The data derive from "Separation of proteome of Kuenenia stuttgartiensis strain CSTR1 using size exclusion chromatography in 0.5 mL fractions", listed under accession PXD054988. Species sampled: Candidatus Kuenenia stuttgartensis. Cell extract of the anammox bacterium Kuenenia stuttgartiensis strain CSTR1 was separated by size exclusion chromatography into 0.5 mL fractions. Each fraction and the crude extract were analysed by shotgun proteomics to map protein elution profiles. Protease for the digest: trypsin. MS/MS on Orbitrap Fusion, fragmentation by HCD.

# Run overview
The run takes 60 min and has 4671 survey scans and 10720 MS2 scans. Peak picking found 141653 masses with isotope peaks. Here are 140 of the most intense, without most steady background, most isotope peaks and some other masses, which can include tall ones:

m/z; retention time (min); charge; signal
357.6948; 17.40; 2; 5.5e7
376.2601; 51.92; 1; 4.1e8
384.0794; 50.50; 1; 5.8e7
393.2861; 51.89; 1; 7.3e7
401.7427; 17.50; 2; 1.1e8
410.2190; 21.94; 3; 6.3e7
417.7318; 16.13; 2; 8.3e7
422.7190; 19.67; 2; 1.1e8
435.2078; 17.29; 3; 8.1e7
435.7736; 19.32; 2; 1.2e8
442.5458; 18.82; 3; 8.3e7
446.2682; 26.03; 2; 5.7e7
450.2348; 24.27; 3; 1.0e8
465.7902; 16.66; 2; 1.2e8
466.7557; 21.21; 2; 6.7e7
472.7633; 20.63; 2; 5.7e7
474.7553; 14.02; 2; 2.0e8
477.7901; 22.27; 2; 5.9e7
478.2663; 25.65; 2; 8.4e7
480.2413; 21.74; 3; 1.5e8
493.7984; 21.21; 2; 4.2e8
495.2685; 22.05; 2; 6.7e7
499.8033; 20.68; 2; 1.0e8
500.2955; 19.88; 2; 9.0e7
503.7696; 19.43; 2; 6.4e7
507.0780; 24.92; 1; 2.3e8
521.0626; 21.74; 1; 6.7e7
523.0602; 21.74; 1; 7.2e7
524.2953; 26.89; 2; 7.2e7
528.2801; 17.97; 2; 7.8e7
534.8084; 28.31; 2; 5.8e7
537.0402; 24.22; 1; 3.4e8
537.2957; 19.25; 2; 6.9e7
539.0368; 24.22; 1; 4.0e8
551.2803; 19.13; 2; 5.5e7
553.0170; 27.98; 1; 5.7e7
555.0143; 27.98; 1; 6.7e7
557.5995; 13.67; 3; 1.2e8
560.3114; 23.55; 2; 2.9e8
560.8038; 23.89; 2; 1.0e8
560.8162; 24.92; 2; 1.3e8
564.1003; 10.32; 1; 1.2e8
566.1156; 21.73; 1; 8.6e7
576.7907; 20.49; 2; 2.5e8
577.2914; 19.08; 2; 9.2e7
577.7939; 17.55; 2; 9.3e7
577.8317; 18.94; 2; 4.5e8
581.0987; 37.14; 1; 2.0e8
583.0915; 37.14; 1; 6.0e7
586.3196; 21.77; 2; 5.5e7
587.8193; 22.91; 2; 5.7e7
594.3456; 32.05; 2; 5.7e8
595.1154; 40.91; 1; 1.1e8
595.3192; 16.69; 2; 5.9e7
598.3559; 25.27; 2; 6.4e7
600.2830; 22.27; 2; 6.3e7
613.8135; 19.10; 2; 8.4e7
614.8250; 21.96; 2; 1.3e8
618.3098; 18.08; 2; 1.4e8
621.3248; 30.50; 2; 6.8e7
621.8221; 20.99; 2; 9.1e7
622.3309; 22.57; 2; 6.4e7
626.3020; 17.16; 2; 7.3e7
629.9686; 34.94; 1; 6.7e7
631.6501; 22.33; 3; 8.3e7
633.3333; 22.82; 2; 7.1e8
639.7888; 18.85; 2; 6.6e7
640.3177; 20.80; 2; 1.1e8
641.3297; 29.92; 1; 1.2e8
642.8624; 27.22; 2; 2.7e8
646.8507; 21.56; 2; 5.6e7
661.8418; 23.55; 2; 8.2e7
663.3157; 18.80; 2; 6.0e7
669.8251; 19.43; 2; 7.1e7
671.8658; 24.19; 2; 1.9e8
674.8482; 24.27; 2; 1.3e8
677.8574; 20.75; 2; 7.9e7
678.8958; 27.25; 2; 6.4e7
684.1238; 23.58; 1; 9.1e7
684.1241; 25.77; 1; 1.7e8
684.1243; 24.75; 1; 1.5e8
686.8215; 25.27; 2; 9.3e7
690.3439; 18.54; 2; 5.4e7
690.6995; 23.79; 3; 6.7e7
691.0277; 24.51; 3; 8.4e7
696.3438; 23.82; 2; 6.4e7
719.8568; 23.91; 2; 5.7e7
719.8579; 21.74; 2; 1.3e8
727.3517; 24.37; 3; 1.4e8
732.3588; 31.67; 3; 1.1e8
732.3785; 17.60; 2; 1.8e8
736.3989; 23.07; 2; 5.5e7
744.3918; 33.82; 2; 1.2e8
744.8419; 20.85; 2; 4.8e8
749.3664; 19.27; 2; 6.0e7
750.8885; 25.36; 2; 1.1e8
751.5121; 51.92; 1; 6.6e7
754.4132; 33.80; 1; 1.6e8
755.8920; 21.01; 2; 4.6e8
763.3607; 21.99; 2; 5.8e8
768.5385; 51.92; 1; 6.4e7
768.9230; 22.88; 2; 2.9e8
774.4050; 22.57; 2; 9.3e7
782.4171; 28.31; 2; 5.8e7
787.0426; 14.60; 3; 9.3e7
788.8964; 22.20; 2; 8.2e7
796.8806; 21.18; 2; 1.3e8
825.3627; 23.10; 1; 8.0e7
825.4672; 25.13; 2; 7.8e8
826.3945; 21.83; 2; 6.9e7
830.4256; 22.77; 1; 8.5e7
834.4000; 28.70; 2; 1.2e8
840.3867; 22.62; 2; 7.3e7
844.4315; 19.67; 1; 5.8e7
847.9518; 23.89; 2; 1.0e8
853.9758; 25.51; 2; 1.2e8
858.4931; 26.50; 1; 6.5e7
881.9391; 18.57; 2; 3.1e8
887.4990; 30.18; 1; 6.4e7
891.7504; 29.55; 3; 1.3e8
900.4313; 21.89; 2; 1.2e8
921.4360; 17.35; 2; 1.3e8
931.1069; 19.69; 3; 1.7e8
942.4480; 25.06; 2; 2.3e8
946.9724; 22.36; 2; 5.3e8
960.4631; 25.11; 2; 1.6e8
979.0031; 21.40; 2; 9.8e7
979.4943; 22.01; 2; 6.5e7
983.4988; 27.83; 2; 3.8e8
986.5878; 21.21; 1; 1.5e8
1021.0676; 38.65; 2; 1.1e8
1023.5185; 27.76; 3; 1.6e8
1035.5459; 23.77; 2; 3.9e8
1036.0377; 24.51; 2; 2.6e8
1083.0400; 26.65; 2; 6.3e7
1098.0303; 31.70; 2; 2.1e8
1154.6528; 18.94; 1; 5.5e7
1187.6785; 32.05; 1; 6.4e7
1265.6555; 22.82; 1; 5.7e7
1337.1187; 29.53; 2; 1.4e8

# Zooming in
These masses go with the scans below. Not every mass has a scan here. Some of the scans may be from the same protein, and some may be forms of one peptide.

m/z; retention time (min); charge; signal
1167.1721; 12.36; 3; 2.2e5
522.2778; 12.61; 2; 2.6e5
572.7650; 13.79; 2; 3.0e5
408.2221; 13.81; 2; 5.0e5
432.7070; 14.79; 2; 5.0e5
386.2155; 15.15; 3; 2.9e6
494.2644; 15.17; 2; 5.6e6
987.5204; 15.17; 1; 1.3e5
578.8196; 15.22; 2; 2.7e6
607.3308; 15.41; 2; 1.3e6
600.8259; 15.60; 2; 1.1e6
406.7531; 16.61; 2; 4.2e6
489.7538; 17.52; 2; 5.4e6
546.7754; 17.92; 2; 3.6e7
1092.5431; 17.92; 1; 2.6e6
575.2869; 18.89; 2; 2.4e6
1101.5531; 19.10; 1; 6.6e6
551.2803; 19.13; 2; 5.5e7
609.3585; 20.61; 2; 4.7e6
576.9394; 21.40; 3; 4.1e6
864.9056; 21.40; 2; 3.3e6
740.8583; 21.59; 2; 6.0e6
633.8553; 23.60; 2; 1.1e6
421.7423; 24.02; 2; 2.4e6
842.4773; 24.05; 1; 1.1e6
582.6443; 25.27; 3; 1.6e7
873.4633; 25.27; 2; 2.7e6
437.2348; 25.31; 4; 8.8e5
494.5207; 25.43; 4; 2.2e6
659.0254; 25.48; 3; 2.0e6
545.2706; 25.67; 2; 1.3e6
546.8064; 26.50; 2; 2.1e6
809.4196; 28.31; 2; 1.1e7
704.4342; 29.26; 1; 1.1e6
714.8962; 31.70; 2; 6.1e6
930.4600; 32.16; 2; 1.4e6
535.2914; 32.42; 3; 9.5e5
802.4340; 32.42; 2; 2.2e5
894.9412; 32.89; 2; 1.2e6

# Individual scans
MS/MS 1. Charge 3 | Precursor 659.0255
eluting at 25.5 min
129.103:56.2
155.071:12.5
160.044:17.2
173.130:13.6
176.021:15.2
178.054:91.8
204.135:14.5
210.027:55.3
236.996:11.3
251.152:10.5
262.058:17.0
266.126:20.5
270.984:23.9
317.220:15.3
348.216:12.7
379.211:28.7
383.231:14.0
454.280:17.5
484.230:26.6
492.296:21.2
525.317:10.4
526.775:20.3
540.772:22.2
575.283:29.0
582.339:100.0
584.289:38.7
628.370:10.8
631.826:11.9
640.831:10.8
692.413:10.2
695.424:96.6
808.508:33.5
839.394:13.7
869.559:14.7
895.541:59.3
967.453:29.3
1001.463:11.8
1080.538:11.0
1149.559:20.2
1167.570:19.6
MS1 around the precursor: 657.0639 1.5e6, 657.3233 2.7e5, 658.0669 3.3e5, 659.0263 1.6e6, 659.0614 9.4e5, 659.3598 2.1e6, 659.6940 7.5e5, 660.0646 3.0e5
Fragment ions: 204.135 -> y2 +GK | 317.220 -> y3 +I | 454.280 -> y4 +H | 525.317 -> y5 +A | 582.339 -> y6 +G | 695.424 -> y7 +L | 348.216 -> y7(2+) | 808.508 -> y8 +I | 895.541 -> y9 +S | 839.394 -> b7 | 967.453 -> b8 +Q | 484.230 -> b8(2+) | 1080.538 -> b9 +L | 540.772 -> b9(2+) | 1167.570 -> b10 +S | 584.289 -> b10(2+) | 640.831 -> b11(2+) +I | 129.103 -> y1-H2O | 1149.559 -> b10-H2O | 575.283 -> b10-H2O(2+) | 631.826 -> b11-H2O(2+) | 251.152 -> internal LH | 266.126 -> internal GAH | 379.211 -> internal LGAH
Candidates:
1. TKDLHEDQLSILGAHIGK, probability 0.99

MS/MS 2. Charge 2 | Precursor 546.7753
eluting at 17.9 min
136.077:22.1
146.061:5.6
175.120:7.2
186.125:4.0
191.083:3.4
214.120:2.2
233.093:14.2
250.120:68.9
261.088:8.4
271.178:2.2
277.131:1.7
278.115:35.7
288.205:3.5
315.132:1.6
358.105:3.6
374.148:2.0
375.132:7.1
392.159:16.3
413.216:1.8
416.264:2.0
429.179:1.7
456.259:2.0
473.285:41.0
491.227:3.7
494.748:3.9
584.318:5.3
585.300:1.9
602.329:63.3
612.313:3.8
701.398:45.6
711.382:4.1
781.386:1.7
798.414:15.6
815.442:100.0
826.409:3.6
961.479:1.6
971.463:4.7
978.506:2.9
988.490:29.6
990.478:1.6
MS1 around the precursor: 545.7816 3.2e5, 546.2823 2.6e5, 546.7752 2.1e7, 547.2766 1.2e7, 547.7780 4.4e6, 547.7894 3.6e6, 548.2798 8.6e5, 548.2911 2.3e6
Fragment ions: 175.120 -> y1 +R | 288.205 -> y2 +L | 416.264 -> y3 +Q | 473.285 -> y4 +G | 602.329 -> y5 +E | 701.398 -> y6 +V | 815.442 -> y7 +N | 978.506 -> y8 +Y | 278.115 -> b2 +NY | 392.159 -> b3 +N | 491.227 -> b4 +V | 271.178 -> y2-NH3 | 456.259 -> y4-NH3 | 584.318 -> y5-H2O | 585.300 -> y5-NH3 | 798.414 -> y7-NH3 | 961.479 -> y8-NH3 | 261.088 -> b2-NH3 | 374.148 -> b3-H2O | 375.132 -> b3-NH3 | 250.120 -> a2 | 186.125 -> internal NV-CO | 214.120 -> internal NV | 315.132 -> internal EGQ | 136.077 -> imm Y
Candidates:
1. NYNVEGQLR, probability 0.99

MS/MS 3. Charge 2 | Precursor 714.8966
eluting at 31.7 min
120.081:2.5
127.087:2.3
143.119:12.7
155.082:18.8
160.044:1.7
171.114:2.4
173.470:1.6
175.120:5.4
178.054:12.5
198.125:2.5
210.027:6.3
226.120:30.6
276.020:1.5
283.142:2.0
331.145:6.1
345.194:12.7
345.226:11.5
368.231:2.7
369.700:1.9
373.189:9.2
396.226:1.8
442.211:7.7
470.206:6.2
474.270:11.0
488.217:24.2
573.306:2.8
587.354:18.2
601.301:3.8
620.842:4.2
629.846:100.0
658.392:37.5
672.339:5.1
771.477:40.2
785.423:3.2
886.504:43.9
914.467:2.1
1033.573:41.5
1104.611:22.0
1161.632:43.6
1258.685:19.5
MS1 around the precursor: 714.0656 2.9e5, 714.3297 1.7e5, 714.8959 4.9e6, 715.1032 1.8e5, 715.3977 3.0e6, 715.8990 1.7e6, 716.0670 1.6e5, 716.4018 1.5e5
Fragment ions: 175.120 -> y1 +R | 345.226 -> y3 +GI | 474.270 -> y4 +E | 587.354 -> y5 +I | 658.392 -> y6 +A | 771.477 -> y7 +L | 886.504 -> y8 +D | 1033.573 -> y9 +F | 1104.611 -> y10 +A | 1161.632 -> y11 +G | 1258.685 -> y12 +P | 629.846 -> y12(2+) | 171.114 -> b2 +GI | 396.226 -> b5 +PGA | 620.842 -> y12-H2O(2+) | 143.119 -> a2 | 368.231 -> a5 | 127.087 -> internal PG-CO | 155.082 -> internal PG | 226.120 -> internal PGA | 373.189 -> internal PGAF | 488.217 -> internal PGAFD | 601.301 -> internal PGAFDL | 120.081 -> imm F
Candidates:
1. GIPGAFDLAIEGIR, probability 0.99

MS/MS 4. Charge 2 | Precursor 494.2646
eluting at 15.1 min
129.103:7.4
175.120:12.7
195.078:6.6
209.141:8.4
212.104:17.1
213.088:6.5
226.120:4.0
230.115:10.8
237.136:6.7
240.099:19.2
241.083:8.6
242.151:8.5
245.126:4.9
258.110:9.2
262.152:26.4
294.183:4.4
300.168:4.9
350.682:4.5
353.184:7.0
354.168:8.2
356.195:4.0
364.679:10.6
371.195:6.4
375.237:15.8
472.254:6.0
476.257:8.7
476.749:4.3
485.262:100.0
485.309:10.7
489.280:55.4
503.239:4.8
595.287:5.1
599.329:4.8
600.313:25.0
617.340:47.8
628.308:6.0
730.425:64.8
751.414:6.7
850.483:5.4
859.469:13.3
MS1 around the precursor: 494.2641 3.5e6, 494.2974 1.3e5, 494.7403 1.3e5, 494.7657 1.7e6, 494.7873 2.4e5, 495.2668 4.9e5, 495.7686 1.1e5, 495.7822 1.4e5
Fragment ions: 175.120 -> y1 +R | 262.152 -> y2 +S | 375.237 -> y3 +I | 489.280 -> y4 +N | 617.340 -> y5 +Q | 730.425 -> y6 +L | 859.469 -> y7 +E | 258.110 -> b2 +QE | 371.195 -> b3 +L | 245.126 -> y2-NH3 | 472.254 -> y4-NH3 | 599.329 -> y5-H2O | 600.313 -> y5-NH3 | 300.168 -> y5-H2O(2+) | 240.099 -> b2-H2O | 241.083 -> b2-NH3 | 353.184 -> b3-H2O | 354.168 -> b3-NH3 | 595.287 -> b5-H2O | 230.115 -> a2 | 485.262 -> p-H2O(2+) | 242.151 -> internal LQ | 356.195 -> internal LQN
Candidates:
1. QELQNISR, probability 0.99
Apparently also in the isolation window: HVEHPQIK [z=2] - 237.136 -> b2 | 485.309 -> y4 | 503.239 -> b4 | 751.414 -> y6 | 850.483 -> y7

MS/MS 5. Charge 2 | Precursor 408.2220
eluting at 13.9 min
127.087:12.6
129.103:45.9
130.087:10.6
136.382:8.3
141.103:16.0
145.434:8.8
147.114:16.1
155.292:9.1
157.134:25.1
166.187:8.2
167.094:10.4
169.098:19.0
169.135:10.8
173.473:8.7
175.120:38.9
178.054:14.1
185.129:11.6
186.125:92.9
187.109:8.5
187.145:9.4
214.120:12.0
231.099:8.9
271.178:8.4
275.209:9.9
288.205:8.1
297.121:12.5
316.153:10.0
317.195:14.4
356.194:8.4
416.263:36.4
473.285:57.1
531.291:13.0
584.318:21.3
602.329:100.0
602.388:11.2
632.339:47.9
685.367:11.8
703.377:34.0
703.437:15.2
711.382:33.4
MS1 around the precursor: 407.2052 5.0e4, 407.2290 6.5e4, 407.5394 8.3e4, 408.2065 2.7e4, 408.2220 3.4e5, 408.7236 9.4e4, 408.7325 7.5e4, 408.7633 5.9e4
Compared with scan 2, this peptide measures about 277.11 Da lighter. The peaks in common include scan 2's y1, y2, y3, y4 and y5. Shifted by that mass: scan 2's b4 to 214.120 (b2 here).
Fragment ions: 175.120 -> y1 +R | 288.205 -> y2 +L | 416.263 -> y3 +Q | 473.285 -> y4 +G | 602.329 -> y5 +E | 214.120 -> b2 +NV | 271.178 -> y2-NH3 | 584.318 -> y5-H2O | 186.125 -> a2
Candidates:
1. NVEGQLR, probability 0.99

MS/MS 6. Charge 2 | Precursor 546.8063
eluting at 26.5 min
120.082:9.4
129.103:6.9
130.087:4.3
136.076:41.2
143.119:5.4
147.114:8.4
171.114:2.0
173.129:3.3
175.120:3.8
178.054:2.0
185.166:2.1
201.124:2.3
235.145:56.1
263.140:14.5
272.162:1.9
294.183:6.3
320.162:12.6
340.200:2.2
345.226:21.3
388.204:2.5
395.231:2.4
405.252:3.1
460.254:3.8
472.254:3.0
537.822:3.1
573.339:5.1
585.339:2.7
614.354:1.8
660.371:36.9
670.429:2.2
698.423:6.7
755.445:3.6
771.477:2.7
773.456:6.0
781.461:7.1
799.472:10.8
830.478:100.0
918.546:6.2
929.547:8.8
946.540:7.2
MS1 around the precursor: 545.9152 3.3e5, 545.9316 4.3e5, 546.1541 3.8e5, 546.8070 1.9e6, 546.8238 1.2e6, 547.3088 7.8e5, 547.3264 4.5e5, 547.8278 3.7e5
Fragment ions: 175.120 -> y1 +R | 345.226 -> y3 +GL | 460.254 -> y4 +D | 573.339 -> y5 +L | 660.371 -> y6 +S | 773.456 -> y7 +I | 830.478 -> y8 +G | 929.547 -> y9 +V | 263.140 -> b2 +YV | 320.162 -> b3 +G | 755.445 -> y7-H2O | 235.145 -> a2 | 143.119 -> internal GI-CO | 171.114 -> internal GI | 173.129 -> internal IS-CO | 201.124 -> internal IS | 136.076 -> imm Y
Candidates:
1. YVGISLDGLR, probability 0.99

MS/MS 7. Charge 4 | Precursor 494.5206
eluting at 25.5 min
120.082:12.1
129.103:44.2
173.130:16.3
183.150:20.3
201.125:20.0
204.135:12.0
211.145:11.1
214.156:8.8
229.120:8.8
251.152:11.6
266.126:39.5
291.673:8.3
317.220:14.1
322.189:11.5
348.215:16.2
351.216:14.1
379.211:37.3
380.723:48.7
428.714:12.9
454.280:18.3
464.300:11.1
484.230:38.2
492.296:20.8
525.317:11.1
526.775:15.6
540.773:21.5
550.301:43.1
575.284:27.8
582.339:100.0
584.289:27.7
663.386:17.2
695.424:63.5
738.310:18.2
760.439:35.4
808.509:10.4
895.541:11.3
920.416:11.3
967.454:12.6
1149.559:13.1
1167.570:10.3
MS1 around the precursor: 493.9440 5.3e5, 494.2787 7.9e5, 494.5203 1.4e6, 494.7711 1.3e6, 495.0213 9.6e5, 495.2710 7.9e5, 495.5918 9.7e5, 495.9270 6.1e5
The same neutral mass as scan 1, at another charge and at about the same time. Recurring here: scan 1's y3, y4, y5, y6, y7, y7(2+), y8 and y9.
Fragment ions: 204.135 -> y2 +GK | 317.220 -> y3 +I | 454.280 -> y4 +H | 525.317 -> y5 +A | 582.339 -> y6 +G | 291.673 -> y6(2+) | 695.424 -> y7 +L | 348.215 -> y7(2+) | 808.509 -> y8 +I | 895.541 -> y9 +S | 967.454 -> b8 | 484.230 -> b8(2+) | 540.773 -> b9(2+) +L | 1167.570 -> b10 +S | 584.289 -> b10(2+) | 129.103 -> y1-H2O | 1149.559 -> b10-H2O | 575.284 -> b10-H2O(2+) | 173.130 -> internal LS-CO | 201.125 -> internal LS | 229.120 -> internal DL | 251.152 -> internal LH | 266.126 -> internal GAH | 322.189 -> internal AHI | 379.211 -> internal LGAH
Candidates:
1. TKDLHEDQLSILGAHIGK, probability 0.99

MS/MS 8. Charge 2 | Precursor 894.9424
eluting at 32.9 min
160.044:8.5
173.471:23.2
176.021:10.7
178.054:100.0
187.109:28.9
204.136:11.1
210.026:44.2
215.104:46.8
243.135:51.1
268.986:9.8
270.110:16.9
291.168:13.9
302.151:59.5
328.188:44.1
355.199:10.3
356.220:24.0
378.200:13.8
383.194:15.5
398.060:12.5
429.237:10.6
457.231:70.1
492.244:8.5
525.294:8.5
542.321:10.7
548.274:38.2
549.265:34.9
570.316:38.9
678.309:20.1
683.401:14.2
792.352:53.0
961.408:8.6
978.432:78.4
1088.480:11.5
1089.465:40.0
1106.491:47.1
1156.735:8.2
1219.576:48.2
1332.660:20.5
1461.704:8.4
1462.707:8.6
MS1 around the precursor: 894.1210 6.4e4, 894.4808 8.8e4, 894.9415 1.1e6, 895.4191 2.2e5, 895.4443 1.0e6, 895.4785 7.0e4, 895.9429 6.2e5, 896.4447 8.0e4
Fragment ions: 204.136 -> y2 +GK | 291.168 -> y3 +S | 378.200 -> y4 +S | 492.244 -> y5 +N | 549.265 -> y6 +G | 678.309 -> y7 +E | 792.352 -> y8 +N | 978.432 -> y9 +W | 1106.491 -> y10 +Q | 1219.576 -> y11 +L | 1332.660 -> y12 +L | 1461.704 -> y13 +E | 215.104 -> b2 +DV | 328.188 -> b3 +L | 457.231 -> b4 +E | 570.316 -> b5 +L | 683.401 -> b6 +L | 961.408 -> y9-NH3 | 1088.480 -> y10-H2O | 1089.465 -> y10-NH3 | 187.109 -> a2 | 429.237 -> a4 | 542.321 -> a5 | 243.135 -> internal LE | 356.220 -> internal LEL | 1462.707 -> y13 13C
Candidates:
1. DVLELLQWNEGNSSGK, probability 0.99

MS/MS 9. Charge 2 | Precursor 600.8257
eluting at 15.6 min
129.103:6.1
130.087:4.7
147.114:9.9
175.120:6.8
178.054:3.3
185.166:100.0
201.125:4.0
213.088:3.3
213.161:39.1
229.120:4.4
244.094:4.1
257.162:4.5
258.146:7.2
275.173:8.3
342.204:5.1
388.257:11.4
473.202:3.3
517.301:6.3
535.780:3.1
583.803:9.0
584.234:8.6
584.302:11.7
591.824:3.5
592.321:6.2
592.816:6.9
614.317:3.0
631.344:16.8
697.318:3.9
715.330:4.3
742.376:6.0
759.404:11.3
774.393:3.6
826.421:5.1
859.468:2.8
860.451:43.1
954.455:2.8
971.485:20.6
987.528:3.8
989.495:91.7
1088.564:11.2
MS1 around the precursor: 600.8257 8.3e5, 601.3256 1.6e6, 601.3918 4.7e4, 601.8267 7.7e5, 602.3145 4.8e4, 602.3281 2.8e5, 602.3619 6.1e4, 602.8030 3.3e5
Fragment ions: 175.120 -> y1 +R | 859.468 -> y7 | 987.528 -> y8 +Q | 826.421 -> b6 | 591.824 -> p-H2O(2+) | 592.321 -> p-NH3(2+)
Candidates:
1. [+57.0215]-RQELQNISR, probability 0.35

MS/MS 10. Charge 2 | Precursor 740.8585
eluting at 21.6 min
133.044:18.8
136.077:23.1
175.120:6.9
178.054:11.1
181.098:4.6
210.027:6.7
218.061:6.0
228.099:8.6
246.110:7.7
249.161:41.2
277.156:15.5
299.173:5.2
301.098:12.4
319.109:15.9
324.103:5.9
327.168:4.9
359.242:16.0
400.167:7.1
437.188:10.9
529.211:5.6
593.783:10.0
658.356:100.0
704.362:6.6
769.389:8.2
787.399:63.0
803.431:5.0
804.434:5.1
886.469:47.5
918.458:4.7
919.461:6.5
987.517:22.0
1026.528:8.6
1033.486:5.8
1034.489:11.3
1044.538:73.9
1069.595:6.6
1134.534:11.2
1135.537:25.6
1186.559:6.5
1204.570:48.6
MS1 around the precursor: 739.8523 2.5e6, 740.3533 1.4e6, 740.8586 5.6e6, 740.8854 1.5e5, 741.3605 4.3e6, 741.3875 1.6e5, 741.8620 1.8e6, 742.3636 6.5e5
Fragment ions: 175.120 -> y1 +R | 359.242 -> y3 +AL | 658.356 -> y6 +PSD | 787.399 -> y7 +E | 886.469 -> y8 +V | 987.517 -> y9 +T | 1044.538 -> y10 +G | 1204.570 -> y11 +C[+57.0215] | 277.156 -> b2 +LY | 437.188 -> b3 +C[+57.0215] | 769.389 -> y7-H2O | 1026.528 -> y10-H2O | 1186.559 -> y11-H2O | 593.783 -> y11-H2O(2+) | 249.161 -> a2 | 218.061 -> internal C[+57.0215]G | 301.098 -> internal C[+57.0215]GT-H2O | 319.109 -> internal C[+57.0215]GT | 324.103 -> internal YC[+57.0215] | 133.044 -> imm C(cam) | 136.077 -> imm Y
Candidates:
1. LYC[+57.0215]GTVEPSDALR, probability 0.99

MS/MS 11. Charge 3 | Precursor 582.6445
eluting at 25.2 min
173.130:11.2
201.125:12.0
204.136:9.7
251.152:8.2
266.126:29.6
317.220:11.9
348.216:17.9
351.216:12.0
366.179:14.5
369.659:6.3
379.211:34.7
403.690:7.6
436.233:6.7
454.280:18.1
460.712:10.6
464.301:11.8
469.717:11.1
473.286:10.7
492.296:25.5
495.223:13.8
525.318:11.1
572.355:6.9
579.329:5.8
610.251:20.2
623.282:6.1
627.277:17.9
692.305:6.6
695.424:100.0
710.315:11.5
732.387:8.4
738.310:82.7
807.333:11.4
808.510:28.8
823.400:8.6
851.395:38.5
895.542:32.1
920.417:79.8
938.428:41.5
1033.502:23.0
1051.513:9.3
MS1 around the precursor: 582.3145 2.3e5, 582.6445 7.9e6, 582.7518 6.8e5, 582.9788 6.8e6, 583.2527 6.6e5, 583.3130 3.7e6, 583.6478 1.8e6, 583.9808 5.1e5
Against scan 7, the neutral mass is about 229.14 Da lighter. Shared peaks include that scan's y2, y3, y4, y5, y7, y7(2+), y8 and y9. Moved by the same mass, divided by the ion's charge: scan 7's b8 to 738.310 (b6 here), b8(2+) to 369.659 (b6(2+) here), b10 to 938.428 (b8 here), b10(2+) to 469.717 (b8(2+) here).
Fragment ions: 204.136 -> y2 +GK | 317.220 -> y3 +I | 454.280 -> y4 +H | 525.318 -> y5 +A | 695.424 -> y7 +LG | 348.216 -> y7(2+) | 808.510 -> y8 +I | 895.542 -> y9 +S | 366.179 -> b3 +DLH | 495.223 -> b4 +E | 610.251 -> b5 +D | 738.310 -> b6 +Q | 369.659 -> b6(2+) | 851.395 -> b7 +L | 938.428 -> b8 +S | 469.717 -> b8(2+) | 1051.513 -> b9 +I | 920.417 -> b8-H2O | 460.712 -> b8-H2O(2+) | 1033.502 -> b9-H2O | 201.125 -> a2 | 710.315 -> a6 | 823.400 -> a7 | 251.152 -> internal LH | 266.126 -> internal GAH | 379.211 -> internal LGAH
Candidates:
1. DLHEDQLSILGAHIGK, probability 0.99

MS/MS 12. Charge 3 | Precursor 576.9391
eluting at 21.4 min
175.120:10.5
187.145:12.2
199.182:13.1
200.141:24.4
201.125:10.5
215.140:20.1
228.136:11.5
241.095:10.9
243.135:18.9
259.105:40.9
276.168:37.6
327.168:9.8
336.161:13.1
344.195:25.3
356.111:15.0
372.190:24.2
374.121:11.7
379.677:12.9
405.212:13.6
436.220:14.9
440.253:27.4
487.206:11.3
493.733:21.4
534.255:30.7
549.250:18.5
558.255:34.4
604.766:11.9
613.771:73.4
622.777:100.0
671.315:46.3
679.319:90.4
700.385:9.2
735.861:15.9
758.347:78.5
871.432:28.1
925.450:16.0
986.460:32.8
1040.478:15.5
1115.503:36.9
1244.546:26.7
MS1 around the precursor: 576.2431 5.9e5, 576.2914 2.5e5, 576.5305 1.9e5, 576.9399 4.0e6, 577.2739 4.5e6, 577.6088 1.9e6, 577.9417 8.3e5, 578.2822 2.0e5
Fragment ions: 175.120 -> y1 +R | 276.168 -> y2 +T | 405.212 -> y3 +E | 534.255 -> y4 +E | 671.315 -> y5 +H | 336.161 -> y5(2+) | 758.347 -> y6 +S | 379.677 -> y6(2+) | 871.432 -> y7 +L | 436.220 -> y7(2+) | 986.460 -> y8 +D | 493.733 -> y8(2+) | 1115.503 -> y9 +E | 558.255 -> y9(2+) | 1244.546 -> y10 +E | 622.777 -> y10(2+) | 679.319 -> y11(2+) +I | 735.861 -> y12(2+) +L | 259.105 -> b3 +GSN | 372.190 -> b4 +L | 549.250 -> y9-H2O(2+) | 613.771 -> y10-H2O(2+) | 241.095 -> b3-H2O | 344.195 -> a4 | 200.141 -> internal NL-CO | 201.125 -> internal LS | 215.140 -> internal IE-CO | 228.136 -> internal NL | 243.135 -> internal IE | 356.111 -> internal EED-H2O | 374.121 -> internal EED | 487.206 -> internal IEED
Candidates:
1. GSNLIEEDLSHEETR, probability 0.99

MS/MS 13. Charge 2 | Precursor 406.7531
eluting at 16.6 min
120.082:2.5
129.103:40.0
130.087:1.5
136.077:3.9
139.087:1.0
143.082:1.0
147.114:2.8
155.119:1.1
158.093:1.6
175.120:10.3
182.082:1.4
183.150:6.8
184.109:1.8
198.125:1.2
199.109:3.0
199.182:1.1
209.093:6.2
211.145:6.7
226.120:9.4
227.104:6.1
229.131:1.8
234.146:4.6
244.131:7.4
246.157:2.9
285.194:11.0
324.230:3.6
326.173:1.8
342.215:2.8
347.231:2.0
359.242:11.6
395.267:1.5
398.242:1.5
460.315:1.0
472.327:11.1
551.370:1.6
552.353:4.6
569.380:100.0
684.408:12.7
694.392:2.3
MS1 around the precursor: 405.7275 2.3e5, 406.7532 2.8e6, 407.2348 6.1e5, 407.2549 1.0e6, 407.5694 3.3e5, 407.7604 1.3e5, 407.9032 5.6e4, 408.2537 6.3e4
Fragment ions: 175.120 -> y1 +R | 246.157 -> y2 +A | 359.242 -> y3 +L | 472.327 -> y4 +L | 569.380 -> y5 +P | 285.194 -> y5(2+) | 684.408 -> y6 +D | 244.131 -> b2 +KD | 158.093 -> y1-NH3 | 229.131 -> y2-NH3 | 342.215 -> y3-NH3 | 552.353 -> y5-NH3 | 226.120 -> b2-H2O | 227.104 -> b2-NH3 | 398.242 -> p-NH3(2+) | 183.150 -> internal PL-CO | 211.145 -> internal PL | 324.230 -> internal PLL | 326.173 -> internal DPL | 395.267 -> internal PLLA
Candidates:
1. KDPLLAR, probability 0.99

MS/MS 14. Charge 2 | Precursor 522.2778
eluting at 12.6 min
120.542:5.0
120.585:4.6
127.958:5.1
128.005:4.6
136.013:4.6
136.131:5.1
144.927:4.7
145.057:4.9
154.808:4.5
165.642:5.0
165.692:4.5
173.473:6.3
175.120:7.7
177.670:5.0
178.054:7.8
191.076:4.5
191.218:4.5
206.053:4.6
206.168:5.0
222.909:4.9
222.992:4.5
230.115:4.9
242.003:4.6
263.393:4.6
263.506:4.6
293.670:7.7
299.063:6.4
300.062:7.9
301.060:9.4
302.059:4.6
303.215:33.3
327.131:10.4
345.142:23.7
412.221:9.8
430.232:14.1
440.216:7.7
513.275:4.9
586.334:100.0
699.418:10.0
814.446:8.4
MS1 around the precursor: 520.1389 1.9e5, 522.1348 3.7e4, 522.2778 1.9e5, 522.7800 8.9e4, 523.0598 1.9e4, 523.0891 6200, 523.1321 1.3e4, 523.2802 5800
Fragment ions: 175.120 -> y1 +R | 303.215 -> y2 +K | 586.334 -> y5 +PAD | 293.670 -> y5(2+) | 699.418 -> y6 +I | 814.446 -> y7 +D | 230.115 -> b3 +AGT | 345.142 -> b4 +D | 327.131 -> b4-H2O | 440.216 -> b5-H2O | 513.275 -> p-H2O(2+) | 412.221 -> internal PADK
Candidates:
1. AGTDIPADKR, probability 0.99

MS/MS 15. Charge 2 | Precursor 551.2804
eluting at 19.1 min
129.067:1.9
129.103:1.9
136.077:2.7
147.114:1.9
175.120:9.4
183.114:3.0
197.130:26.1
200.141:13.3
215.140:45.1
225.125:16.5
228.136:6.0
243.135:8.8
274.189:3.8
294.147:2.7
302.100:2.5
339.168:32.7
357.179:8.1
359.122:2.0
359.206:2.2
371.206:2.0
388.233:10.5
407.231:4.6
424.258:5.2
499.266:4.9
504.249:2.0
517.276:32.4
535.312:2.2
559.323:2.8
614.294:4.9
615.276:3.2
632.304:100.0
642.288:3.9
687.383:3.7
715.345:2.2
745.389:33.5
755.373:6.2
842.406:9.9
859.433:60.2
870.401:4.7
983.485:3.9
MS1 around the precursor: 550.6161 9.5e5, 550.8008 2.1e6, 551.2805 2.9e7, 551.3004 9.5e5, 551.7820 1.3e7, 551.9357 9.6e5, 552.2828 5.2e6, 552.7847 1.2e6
Fragment ions: 175.120 -> y1 +R | 274.189 -> y2 +V | 388.233 -> y3 +N | 517.276 -> y4 +E | 632.304 -> y5 +D | 745.389 -> y6 +I | 859.433 -> y7 +N | 243.135 -> b2 +EL | 357.179 -> b3 +N | 371.206 -> y3-NH3 | 499.266 -> y4-H2O | 614.294 -> y5-H2O | 615.276 -> y5-NH3 | 842.406 -> y7-NH3 | 225.125 -> b2-H2O | 339.168 -> b3-H2O | 215.140 -> a2 | 200.141 -> internal LN-CO | 228.136 -> internal LN | 359.122 -> internal DEN
Candidates:
1. ELNIDENVR, probability 0.99

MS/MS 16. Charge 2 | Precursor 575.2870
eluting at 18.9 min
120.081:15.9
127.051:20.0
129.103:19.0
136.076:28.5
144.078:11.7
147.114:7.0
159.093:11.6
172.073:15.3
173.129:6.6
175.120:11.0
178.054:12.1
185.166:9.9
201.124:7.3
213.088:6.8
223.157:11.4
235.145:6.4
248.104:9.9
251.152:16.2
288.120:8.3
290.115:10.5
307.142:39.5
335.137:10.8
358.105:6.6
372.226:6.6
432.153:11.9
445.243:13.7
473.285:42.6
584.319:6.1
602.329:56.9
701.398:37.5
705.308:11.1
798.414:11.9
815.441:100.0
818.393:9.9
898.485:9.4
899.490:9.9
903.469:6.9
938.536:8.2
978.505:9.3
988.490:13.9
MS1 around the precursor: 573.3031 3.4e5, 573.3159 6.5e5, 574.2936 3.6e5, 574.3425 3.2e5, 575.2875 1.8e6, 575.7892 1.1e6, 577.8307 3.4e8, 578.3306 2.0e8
Compared with scan 2, this peptide measures about 57.02 Da heavier. Shared peaks include scan 2's y1, y4, y5, y6, y7 and y8. Shifted by that mass: that scan's b2 to 335.137.
Fragment ions: 175.120 -> y1 +R | 473.285 -> y4 +GQL | 602.329 -> y5 +E | 701.398 -> y6 +V | 815.441 -> y7 +N | 978.505 -> y8 +Y | 172.073 -> b1 +[+57.0215]-N | 335.137 -> b2 +Y | 584.319 -> y5-H2O | 798.414 -> y7-NH3 | 432.153 -> b3-NH3 | 144.078 -> a1 | 307.142 -> a2 | 136.076 -> imm Y
Candidates:
1. [+57.0215]-NYNVEGQLR, probability 0.85

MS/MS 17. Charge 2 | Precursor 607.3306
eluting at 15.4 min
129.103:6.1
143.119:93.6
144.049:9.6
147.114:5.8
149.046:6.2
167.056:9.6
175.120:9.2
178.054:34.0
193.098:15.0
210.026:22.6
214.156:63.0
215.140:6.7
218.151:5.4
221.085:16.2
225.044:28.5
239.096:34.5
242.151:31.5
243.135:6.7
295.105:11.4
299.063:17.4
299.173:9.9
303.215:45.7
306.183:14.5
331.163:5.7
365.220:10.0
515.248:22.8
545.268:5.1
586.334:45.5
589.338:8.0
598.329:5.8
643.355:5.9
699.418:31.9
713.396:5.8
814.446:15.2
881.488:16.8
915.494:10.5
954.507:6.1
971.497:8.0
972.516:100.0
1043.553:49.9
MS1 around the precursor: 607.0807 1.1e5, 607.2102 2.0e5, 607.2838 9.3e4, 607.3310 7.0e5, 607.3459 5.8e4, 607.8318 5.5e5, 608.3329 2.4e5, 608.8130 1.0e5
Compared with scan 14, this peptide measures about 170.11 Da heavier. The peaks in common include that scan's y1, y2, y5, y6 and y7. Moved by the same mass: scan 14's b4 to 515.248 (b5 here).
Fragment ions: 175.120 -> y1 +R | 303.215 -> y2 +K | 586.334 -> y5 +PAD | 699.418 -> y6 +I | 814.446 -> y7 +D | 915.494 -> y8 +T | 972.516 -> y9 +G | 1043.553 -> y10 +A | 242.151 -> b2 +[+57.0215]-IA | 299.173 -> b3 +G | 515.248 -> b5 +TD | 954.507 -> y9-H2O | 143.119 -> a1 | 214.156 -> a2 | 598.329 -> p-H2O(2+)
Candidates:
1. [+57.0215]-IAGTDIPADKR, probability 0.80

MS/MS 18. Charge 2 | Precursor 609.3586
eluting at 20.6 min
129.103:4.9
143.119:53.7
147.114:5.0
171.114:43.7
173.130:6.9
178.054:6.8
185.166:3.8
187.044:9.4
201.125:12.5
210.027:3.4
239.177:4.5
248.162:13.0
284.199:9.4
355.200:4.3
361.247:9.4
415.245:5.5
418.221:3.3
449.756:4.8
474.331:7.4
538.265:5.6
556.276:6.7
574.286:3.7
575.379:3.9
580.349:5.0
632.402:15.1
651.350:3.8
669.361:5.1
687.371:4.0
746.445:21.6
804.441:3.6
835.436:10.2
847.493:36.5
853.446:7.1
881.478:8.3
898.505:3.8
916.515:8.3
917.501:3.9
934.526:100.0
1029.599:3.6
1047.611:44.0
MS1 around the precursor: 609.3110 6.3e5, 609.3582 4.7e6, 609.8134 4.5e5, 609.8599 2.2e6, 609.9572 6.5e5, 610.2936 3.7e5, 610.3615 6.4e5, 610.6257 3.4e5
Fragment ions: 147.114 -> y1 +K | 248.162 -> y2 +T | 361.247 -> y3 +I | 474.331 -> y4 +L | 575.379 -> y5 +T | 632.402 -> y6 +G | 746.445 -> y7 +N | 847.493 -> y8 +T | 934.526 -> y9 +S | 1047.611 -> y10 +I | 171.114 -> b2 +AV | 284.199 -> b3 +I | 129.103 -> y1-H2O | 415.245 -> y8-H2O(2+) | 916.515 -> y9-H2O | 917.501 -> y9-NH3 | 1029.599 -> y10-H2O | 143.119 -> a2 | 173.130 -> internal IS-CO | 201.125 -> internal IS
Candidates:
1. AVISTNGTLITK, probability 0.99

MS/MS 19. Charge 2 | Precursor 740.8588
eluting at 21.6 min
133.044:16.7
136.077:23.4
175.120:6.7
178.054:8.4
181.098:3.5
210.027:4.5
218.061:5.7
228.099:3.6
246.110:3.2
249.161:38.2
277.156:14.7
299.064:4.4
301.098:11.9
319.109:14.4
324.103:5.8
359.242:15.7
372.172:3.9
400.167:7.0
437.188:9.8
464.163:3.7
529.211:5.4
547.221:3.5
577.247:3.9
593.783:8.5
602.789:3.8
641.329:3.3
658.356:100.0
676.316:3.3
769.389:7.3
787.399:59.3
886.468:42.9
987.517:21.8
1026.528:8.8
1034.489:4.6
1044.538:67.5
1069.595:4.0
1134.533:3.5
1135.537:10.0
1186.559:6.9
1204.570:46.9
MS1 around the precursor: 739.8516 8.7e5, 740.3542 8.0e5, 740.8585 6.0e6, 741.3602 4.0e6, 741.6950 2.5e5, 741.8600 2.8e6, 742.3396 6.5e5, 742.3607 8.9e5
Same precursor as scan 10 and at about the same time. Recurring here: scan 10's y1, y3, y6, y7, y8, y9, y10 and y11.
Fragment ions: 175.120 -> y1 +R | 359.242 -> y3 +AL | 658.356 -> y6 +PSD | 787.399 -> y7 +E | 886.468 -> y8 +V | 987.517 -> y9 +T | 1044.538 -> y10 +G | 1204.570 -> y11 +C[+57.0215] | 602.789 -> y11(2+) | 277.156 -> b2 +LY | 437.188 -> b3 +C[+57.0215] | 641.329 -> y6-NH3 | 769.389 -> y7-H2O | 1026.528 -> y10-H2O | 1186.559 -> y11-H2O | 593.783 -> y11-H2O(2+) | 577.247 -> b5-H2O | 676.316 -> b6-H2O | 249.161 -> a2 | 218.061 -> internal C[+57.0215]G | 301.098 -> internal C[+57.0215]GT-H2O | 319.109 -> internal C[+57.0215]GT | 324.103 -> internal YC[+57.0215] | 133.044 -> imm C(cam) | 136.077 -> imm Y
Candidates:
1. LYC[+57.0215]GTVEPSDALR, probability 0.99

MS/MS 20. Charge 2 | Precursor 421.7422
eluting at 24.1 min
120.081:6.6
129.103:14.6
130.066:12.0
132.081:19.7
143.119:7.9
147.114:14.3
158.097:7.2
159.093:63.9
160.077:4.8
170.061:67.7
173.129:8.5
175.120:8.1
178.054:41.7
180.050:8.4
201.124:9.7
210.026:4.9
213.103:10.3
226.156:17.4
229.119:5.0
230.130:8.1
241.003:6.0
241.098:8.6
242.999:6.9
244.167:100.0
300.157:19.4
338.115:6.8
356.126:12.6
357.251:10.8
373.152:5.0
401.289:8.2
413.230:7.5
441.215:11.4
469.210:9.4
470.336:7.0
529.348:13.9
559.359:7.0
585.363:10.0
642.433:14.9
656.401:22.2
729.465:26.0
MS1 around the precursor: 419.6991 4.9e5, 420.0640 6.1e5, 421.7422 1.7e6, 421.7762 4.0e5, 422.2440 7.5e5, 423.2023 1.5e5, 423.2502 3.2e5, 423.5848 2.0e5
Fragment ions: 147.114 -> y1 +K | 244.167 -> y2 +P | 357.251 -> y3 +L | 470.336 -> y4 +I | 585.363 -> y5 +D | 656.401 -> y6 +A | 373.152 -> b3 +WAD | 129.103 -> y1-H2O | 226.156 -> y2-H2O | 230.130 -> a2 | 413.230 -> p-NH3(2+) | 300.157 -> internal ADI | 159.093 -> imm W
Candidates:
1. WADILPK, probability 0.99

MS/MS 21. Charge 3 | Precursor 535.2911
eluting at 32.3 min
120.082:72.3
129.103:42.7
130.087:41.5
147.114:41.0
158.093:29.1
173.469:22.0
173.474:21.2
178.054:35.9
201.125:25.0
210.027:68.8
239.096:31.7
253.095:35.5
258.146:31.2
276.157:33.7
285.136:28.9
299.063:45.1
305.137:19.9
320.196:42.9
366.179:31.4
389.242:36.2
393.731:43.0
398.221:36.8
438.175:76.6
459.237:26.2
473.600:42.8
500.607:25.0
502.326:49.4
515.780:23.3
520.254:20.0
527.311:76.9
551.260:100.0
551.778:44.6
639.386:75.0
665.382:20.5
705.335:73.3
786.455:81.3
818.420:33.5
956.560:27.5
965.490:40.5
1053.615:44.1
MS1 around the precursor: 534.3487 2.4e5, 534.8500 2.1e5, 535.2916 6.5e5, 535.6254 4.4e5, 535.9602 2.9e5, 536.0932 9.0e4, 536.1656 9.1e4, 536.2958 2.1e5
Fragment ions: 147.114 -> y1 +K | 276.157 -> y2 +E | 389.242 -> y3 +I | 502.326 -> y4 +L | 639.386 -> y5 +H | 320.196 -> y5(2+) | 786.455 -> y6 +F | 393.731 -> y6(2+) | 956.560 -> y8 +GI | 1053.615 -> y9 +P | 527.311 -> y9(2+) | 473.600 -> y12(3+) +HDI | 438.175 -> b4 | 551.260 -> b5 +I | 705.335 -> b7 +PG | 818.420 -> b8 +I | 965.490 -> b9 +F | 551.778 -> b10(2+) +H | 129.103 -> y1-H2O | 130.087 -> y1-NH3 | 258.146 -> y2-H2O | 305.137 -> b3-H2O | 158.093 -> a2 | 253.095 -> internal HD | 285.136 -> internal FH | 366.179 -> internal HDI | 398.221 -> internal IFH | 665.382 -> internal PGIFHL | 120.082 -> imm F
Candidates:
1. NAHDIPGIFHLIEK, probability 0.99

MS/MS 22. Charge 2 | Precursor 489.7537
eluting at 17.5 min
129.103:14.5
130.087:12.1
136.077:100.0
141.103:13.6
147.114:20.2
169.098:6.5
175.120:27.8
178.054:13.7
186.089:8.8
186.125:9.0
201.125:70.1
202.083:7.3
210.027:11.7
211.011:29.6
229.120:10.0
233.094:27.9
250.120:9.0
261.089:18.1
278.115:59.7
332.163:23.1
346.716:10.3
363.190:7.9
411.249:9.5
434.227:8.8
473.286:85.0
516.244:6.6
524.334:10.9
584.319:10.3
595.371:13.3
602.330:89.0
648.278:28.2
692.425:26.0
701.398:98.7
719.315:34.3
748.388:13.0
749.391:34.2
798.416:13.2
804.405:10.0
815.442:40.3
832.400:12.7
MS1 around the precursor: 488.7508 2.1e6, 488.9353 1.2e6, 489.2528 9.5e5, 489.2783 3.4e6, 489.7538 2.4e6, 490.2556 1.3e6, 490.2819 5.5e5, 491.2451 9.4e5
Compared with scan 2, the neutral mass is about 114.04 Da lighter. Recurring here: scan 2's y1, y4, y5, y6 and y7. Shifted by that mass: scan 2's b3 to 278.115 (b2 here).
Fragment ions: 175.120 -> y1 +R | 473.286 -> y4 +GQL | 602.330 -> y5 +E | 701.398 -> y6 +V | 815.442 -> y7 +N | 278.115 -> b2 +YN | 584.319 -> y5-H2O | 798.416 -> y7-NH3 | 261.089 -> b2-NH3 | 250.120 -> a2 | 186.089 -> internal GQ | 201.125 -> internal VE-CO | 229.120 -> internal VE | 136.077 -> imm Y
Candidates:
1. YNVEGQLR, probability 0.99

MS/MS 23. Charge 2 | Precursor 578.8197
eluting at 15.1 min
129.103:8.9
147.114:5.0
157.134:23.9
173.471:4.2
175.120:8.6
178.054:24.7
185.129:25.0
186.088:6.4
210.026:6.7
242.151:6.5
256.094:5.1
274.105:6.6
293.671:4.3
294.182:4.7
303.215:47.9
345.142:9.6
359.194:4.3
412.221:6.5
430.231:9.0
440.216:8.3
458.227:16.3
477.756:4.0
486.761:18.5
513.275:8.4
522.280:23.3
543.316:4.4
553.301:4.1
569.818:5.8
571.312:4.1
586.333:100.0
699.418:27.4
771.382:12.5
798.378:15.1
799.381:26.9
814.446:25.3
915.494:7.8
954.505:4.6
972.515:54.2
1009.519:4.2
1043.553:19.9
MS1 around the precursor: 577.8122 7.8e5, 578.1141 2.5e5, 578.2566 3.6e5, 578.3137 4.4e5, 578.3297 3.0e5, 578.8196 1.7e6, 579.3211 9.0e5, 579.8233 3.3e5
Relative to scan 14, the neutral mass is about 113.08 Da heavier. Shared peaks include scan 14's y1, y2, y5, y5(2+), y6 and y7. Shifted by that mass: scan 14's b4 to 458.227 (b5 here).
Fragment ions: 175.120 -> y1 +R | 303.215 -> y2 +K | 586.333 -> y5 +PAD | 293.671 -> y5(2+) | 699.418 -> y6 +I | 814.446 -> y7 +D | 915.494 -> y8 +T | 972.515 -> y9 +G | 486.761 -> y9(2+) | 1043.553 -> y10 +A | 522.280 -> y10(2+) | 185.129 -> b2 +IA | 242.151 -> b3 +G | 458.227 -> b5 +TD | 571.312 -> b6 +I | 954.505 -> y9-H2O | 477.756 -> y9-H2O(2+) | 513.275 -> y10-H2O(2+) | 440.216 -> b5-H2O | 553.301 -> b6-H2O | 157.134 -> a2 | 430.231 -> a5 | 543.316 -> a6 | 569.818 -> p-H2O(2+) | 256.094 -> internal GTD-H2O | 274.105 -> internal GTD | 345.142 -> internal AGTD | 412.221 -> internal PADK
Candidates:
1. IAGTDIPADKR, probability 0.99

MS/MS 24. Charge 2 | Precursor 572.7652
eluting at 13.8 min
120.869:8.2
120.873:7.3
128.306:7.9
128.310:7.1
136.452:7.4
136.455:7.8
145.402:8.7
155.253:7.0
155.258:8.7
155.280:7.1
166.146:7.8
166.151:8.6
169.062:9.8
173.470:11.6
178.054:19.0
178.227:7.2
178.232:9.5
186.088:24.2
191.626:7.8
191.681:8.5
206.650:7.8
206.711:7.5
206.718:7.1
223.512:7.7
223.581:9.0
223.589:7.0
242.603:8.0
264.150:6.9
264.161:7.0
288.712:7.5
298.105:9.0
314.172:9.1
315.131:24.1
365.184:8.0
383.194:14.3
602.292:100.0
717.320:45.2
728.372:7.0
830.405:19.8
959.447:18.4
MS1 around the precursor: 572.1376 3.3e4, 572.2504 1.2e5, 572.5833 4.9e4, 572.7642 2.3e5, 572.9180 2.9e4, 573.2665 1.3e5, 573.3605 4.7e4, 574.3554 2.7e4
Fragment ions: 602.292 -> y5 | 717.320 -> y6 +D | 830.405 -> y7 +I | 959.447 -> y8 +E | 186.088 -> b2 +AN | 315.131 -> b3 +E | 169.062 -> b2-NH3 | 298.105 -> b3-NH3
Candidates:
1. ANEIDPNSER, probability 0.90

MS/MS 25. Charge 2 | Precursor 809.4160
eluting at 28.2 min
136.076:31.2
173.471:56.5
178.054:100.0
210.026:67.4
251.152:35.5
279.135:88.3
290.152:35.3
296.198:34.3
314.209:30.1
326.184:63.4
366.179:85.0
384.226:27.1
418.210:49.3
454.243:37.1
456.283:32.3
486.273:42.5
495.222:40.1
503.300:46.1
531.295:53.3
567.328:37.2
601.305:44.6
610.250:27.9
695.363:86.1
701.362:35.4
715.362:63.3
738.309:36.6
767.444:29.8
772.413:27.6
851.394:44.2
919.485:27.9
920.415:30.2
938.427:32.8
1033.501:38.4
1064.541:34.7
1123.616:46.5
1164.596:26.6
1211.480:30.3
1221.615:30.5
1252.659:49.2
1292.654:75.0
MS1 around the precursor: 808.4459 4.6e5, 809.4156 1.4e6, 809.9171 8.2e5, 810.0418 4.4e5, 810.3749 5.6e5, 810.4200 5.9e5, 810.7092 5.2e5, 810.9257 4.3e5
Against scan 11, the neutral mass is about 128.09 Da lighter. Shared peaks include scan 11's b3, b4, b5, b6, b7 and b8. Shifted by that mass: that scan's y4 to 326.184 (y3 here), y7 to 567.328 (y6 here), y9 to 767.444 (y8 here).
Fragment ions: 326.184 -> y3 +HIG | 454.243 -> y5 +GA | 567.328 -> y6 +L | 767.444 -> y8 +SI | 384.226 -> y8(2+) | 1123.616 -> y11 +DQL | 1252.659 -> y12 +E | 695.363 -> y13(2+) +H | 366.179 -> b3 +DLH | 495.222 -> b4 +E | 610.250 -> b5 +D | 738.309 -> b6 +Q | 851.394 -> b7 +L | 938.427 -> b8 +S | 1164.596 -> b10 +IL | 1221.615 -> b11 +G | 1292.654 -> b12 +A | 715.362 -> b13(2+) +H | 920.415 -> b8-H2O | 1033.501 -> b9-H2O | 251.152 -> internal LH | 296.198 -> internal LSI-H2O | 314.209 -> internal LSI
Candidates:
1. DLHEDQLSILGAHIG, probability 0.99

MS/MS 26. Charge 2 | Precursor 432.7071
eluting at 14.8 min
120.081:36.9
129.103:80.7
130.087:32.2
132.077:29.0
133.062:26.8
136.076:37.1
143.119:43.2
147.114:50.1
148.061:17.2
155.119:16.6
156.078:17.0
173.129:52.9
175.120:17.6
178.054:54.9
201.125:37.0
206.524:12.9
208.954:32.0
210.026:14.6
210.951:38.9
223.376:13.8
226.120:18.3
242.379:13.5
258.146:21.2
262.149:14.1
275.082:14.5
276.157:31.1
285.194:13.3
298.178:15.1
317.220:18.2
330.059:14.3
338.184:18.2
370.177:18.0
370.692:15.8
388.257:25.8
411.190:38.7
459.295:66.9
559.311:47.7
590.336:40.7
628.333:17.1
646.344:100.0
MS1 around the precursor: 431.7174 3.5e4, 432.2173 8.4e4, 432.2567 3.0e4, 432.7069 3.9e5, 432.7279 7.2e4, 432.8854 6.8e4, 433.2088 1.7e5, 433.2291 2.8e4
Fragment ions: 147.114 -> y1 +K | 317.220 -> y3 +GI | 388.257 -> y4 +A | 459.295 -> y5 +A | 590.336 -> y6 +M | 275.082 -> b2 +NC[+57.0215] | 129.103 -> y1-H2O | 130.087 -> y1-NH3
Candidates:
1. NC[+57.0215]MAAGIK, probability 0.99

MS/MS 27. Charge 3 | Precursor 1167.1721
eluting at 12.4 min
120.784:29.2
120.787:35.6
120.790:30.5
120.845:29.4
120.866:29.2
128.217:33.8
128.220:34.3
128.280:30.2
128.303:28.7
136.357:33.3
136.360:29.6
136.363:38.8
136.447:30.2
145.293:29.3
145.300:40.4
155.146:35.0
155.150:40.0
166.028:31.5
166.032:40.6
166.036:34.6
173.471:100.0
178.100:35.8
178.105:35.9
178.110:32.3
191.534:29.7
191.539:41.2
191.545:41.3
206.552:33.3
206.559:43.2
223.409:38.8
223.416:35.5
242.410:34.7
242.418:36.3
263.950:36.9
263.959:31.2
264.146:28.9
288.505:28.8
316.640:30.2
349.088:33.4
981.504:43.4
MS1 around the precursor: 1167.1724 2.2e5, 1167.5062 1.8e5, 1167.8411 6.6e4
Fragment ions: -
Candidates: unidentified

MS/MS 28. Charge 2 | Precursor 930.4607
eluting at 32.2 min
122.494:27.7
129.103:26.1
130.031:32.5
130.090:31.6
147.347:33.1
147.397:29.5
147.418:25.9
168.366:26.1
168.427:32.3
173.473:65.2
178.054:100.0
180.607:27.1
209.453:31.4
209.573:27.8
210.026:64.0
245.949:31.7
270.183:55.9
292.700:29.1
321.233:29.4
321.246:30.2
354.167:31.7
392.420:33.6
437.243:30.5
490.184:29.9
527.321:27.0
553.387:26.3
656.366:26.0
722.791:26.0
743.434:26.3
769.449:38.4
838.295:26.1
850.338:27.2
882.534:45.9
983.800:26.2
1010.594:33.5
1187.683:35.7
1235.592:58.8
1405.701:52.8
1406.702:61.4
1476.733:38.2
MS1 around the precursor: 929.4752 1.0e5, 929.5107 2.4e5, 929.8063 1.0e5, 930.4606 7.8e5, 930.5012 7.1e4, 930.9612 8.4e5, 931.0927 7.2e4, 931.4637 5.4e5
Fragment ions: 850.338 -> y8 | 527.321 -> b5 | 656.366 -> b6 +E | 769.449 -> b7 +L | 882.534 -> b8 +L | 1010.594 -> b9 +Q
Candidates:
1. AKDVLELLQWNEGNSSG, probability 0.90

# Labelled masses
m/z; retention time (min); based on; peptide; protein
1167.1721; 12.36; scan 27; unassigned; -
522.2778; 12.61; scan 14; AGTDIPADKR; rpsM
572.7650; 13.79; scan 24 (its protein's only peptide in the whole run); ANEIDPNSER; Uncharacterized protein (Q1Q1F3) (rests on one peptide)
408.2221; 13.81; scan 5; NVEGQLR; rpsM
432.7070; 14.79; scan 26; NC[+57.0215]MAAGIK; moaA
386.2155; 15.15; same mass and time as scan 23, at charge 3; IAGTDIPADKR; rpsM
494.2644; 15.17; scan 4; QELQNISR; rpsM
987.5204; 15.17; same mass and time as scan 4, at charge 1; QELQNISR; rpsM
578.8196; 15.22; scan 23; IAGTDIPADKR; rpsM
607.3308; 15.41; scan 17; [+57.0215]-IAGTDIPADKR (uncertain); rpsM, if the peptide is right
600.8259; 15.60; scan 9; [+57.0215]-RQELQNISR (only a guess); rpsM, if the peptide is right
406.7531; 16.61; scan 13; KDPLLAR; Hypothetical (Triheme) protein (Q1Q0T9)
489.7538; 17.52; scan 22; YNVEGQLR; rpsM
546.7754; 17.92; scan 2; NYNVEGQLR; rpsM
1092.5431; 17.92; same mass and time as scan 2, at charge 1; NYNVEGQLR; rpsM
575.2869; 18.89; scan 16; [+57.0215]-NYNVEGQLR; rpsM
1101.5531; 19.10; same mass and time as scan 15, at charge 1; ELNIDENVR; rpsM
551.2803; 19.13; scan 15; ELNIDENVR; rpsM
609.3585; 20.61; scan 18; AVISTNGTLITK; moaA
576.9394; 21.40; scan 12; GSNLIEEDLSHEETR; moaA
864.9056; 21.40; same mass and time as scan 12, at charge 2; GSNLIEEDLSHEETR; moaA
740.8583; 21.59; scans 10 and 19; LYC[+57.0215]GTVEPSDALR; moaA
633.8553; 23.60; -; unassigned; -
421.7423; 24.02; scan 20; WADILPK; Hypothetical (Triheme) protein (Q1Q0T9)
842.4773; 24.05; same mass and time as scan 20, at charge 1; WADILPK; Hypothetical (Triheme) protein (Q1Q0T9)
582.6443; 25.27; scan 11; DLHEDQLSILGAHIGK; rpsM
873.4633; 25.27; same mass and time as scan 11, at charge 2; DLHEDQLSILGAHIGK; rpsM
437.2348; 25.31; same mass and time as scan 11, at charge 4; DLHEDQLSILGAHIGK; rpsM
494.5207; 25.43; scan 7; TKDLHEDQLSILGAHIGK; rpsM
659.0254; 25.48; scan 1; TKDLHEDQLSILGAHIGK; rpsM
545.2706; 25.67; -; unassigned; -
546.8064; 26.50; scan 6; YVGISLDGLR; moaA
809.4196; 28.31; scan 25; DLHEDQLSILGAHIG; rpsM
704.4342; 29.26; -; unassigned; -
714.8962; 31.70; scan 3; GIPGAFDLAIEGIR; moaA
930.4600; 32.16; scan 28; AKDVLELLQWNEGNSSG; moaA
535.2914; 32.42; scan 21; NAHDIPGIFHLIEK; moaA
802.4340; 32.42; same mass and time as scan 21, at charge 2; NAHDIPGIFHLIEK; moaA
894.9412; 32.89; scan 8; DVLELLQWNEGNSSGK; moaA

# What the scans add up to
- Scans 1, 2, 4, 5, 7, 11, 14, 15, 16, 22, 23 and 25: 10 peptides of Small ribosomal subunit protein uS13 (rpsM, Q1Q172, Kuenenia stuttgartiensis). These scans cover residues 4-14, 36-71 and 73-80 of its 127 residues. Scans 9 and 17 may belong here too.
- Scans 3, 6, 8, 10, 12, 18, 19, 21, 26 and 28: 9 peptides of Pre-heme d1 synthase (moaA, Q1Q045, Kuenenia stuttgartiensis). These scans cover residues 7-19, 117-128, 141-150, 158-179, 190-203, 220-234 and 280-297 of its 408 residues.
- Scans 13 and 20: 2 peptides of Hypothetical (Triheme) protein (KsCSTR_28140, Q1Q0T9, Kuenenia stuttgartiensis). These scans cover residues 136-142 and 218-224 of its 236 residues.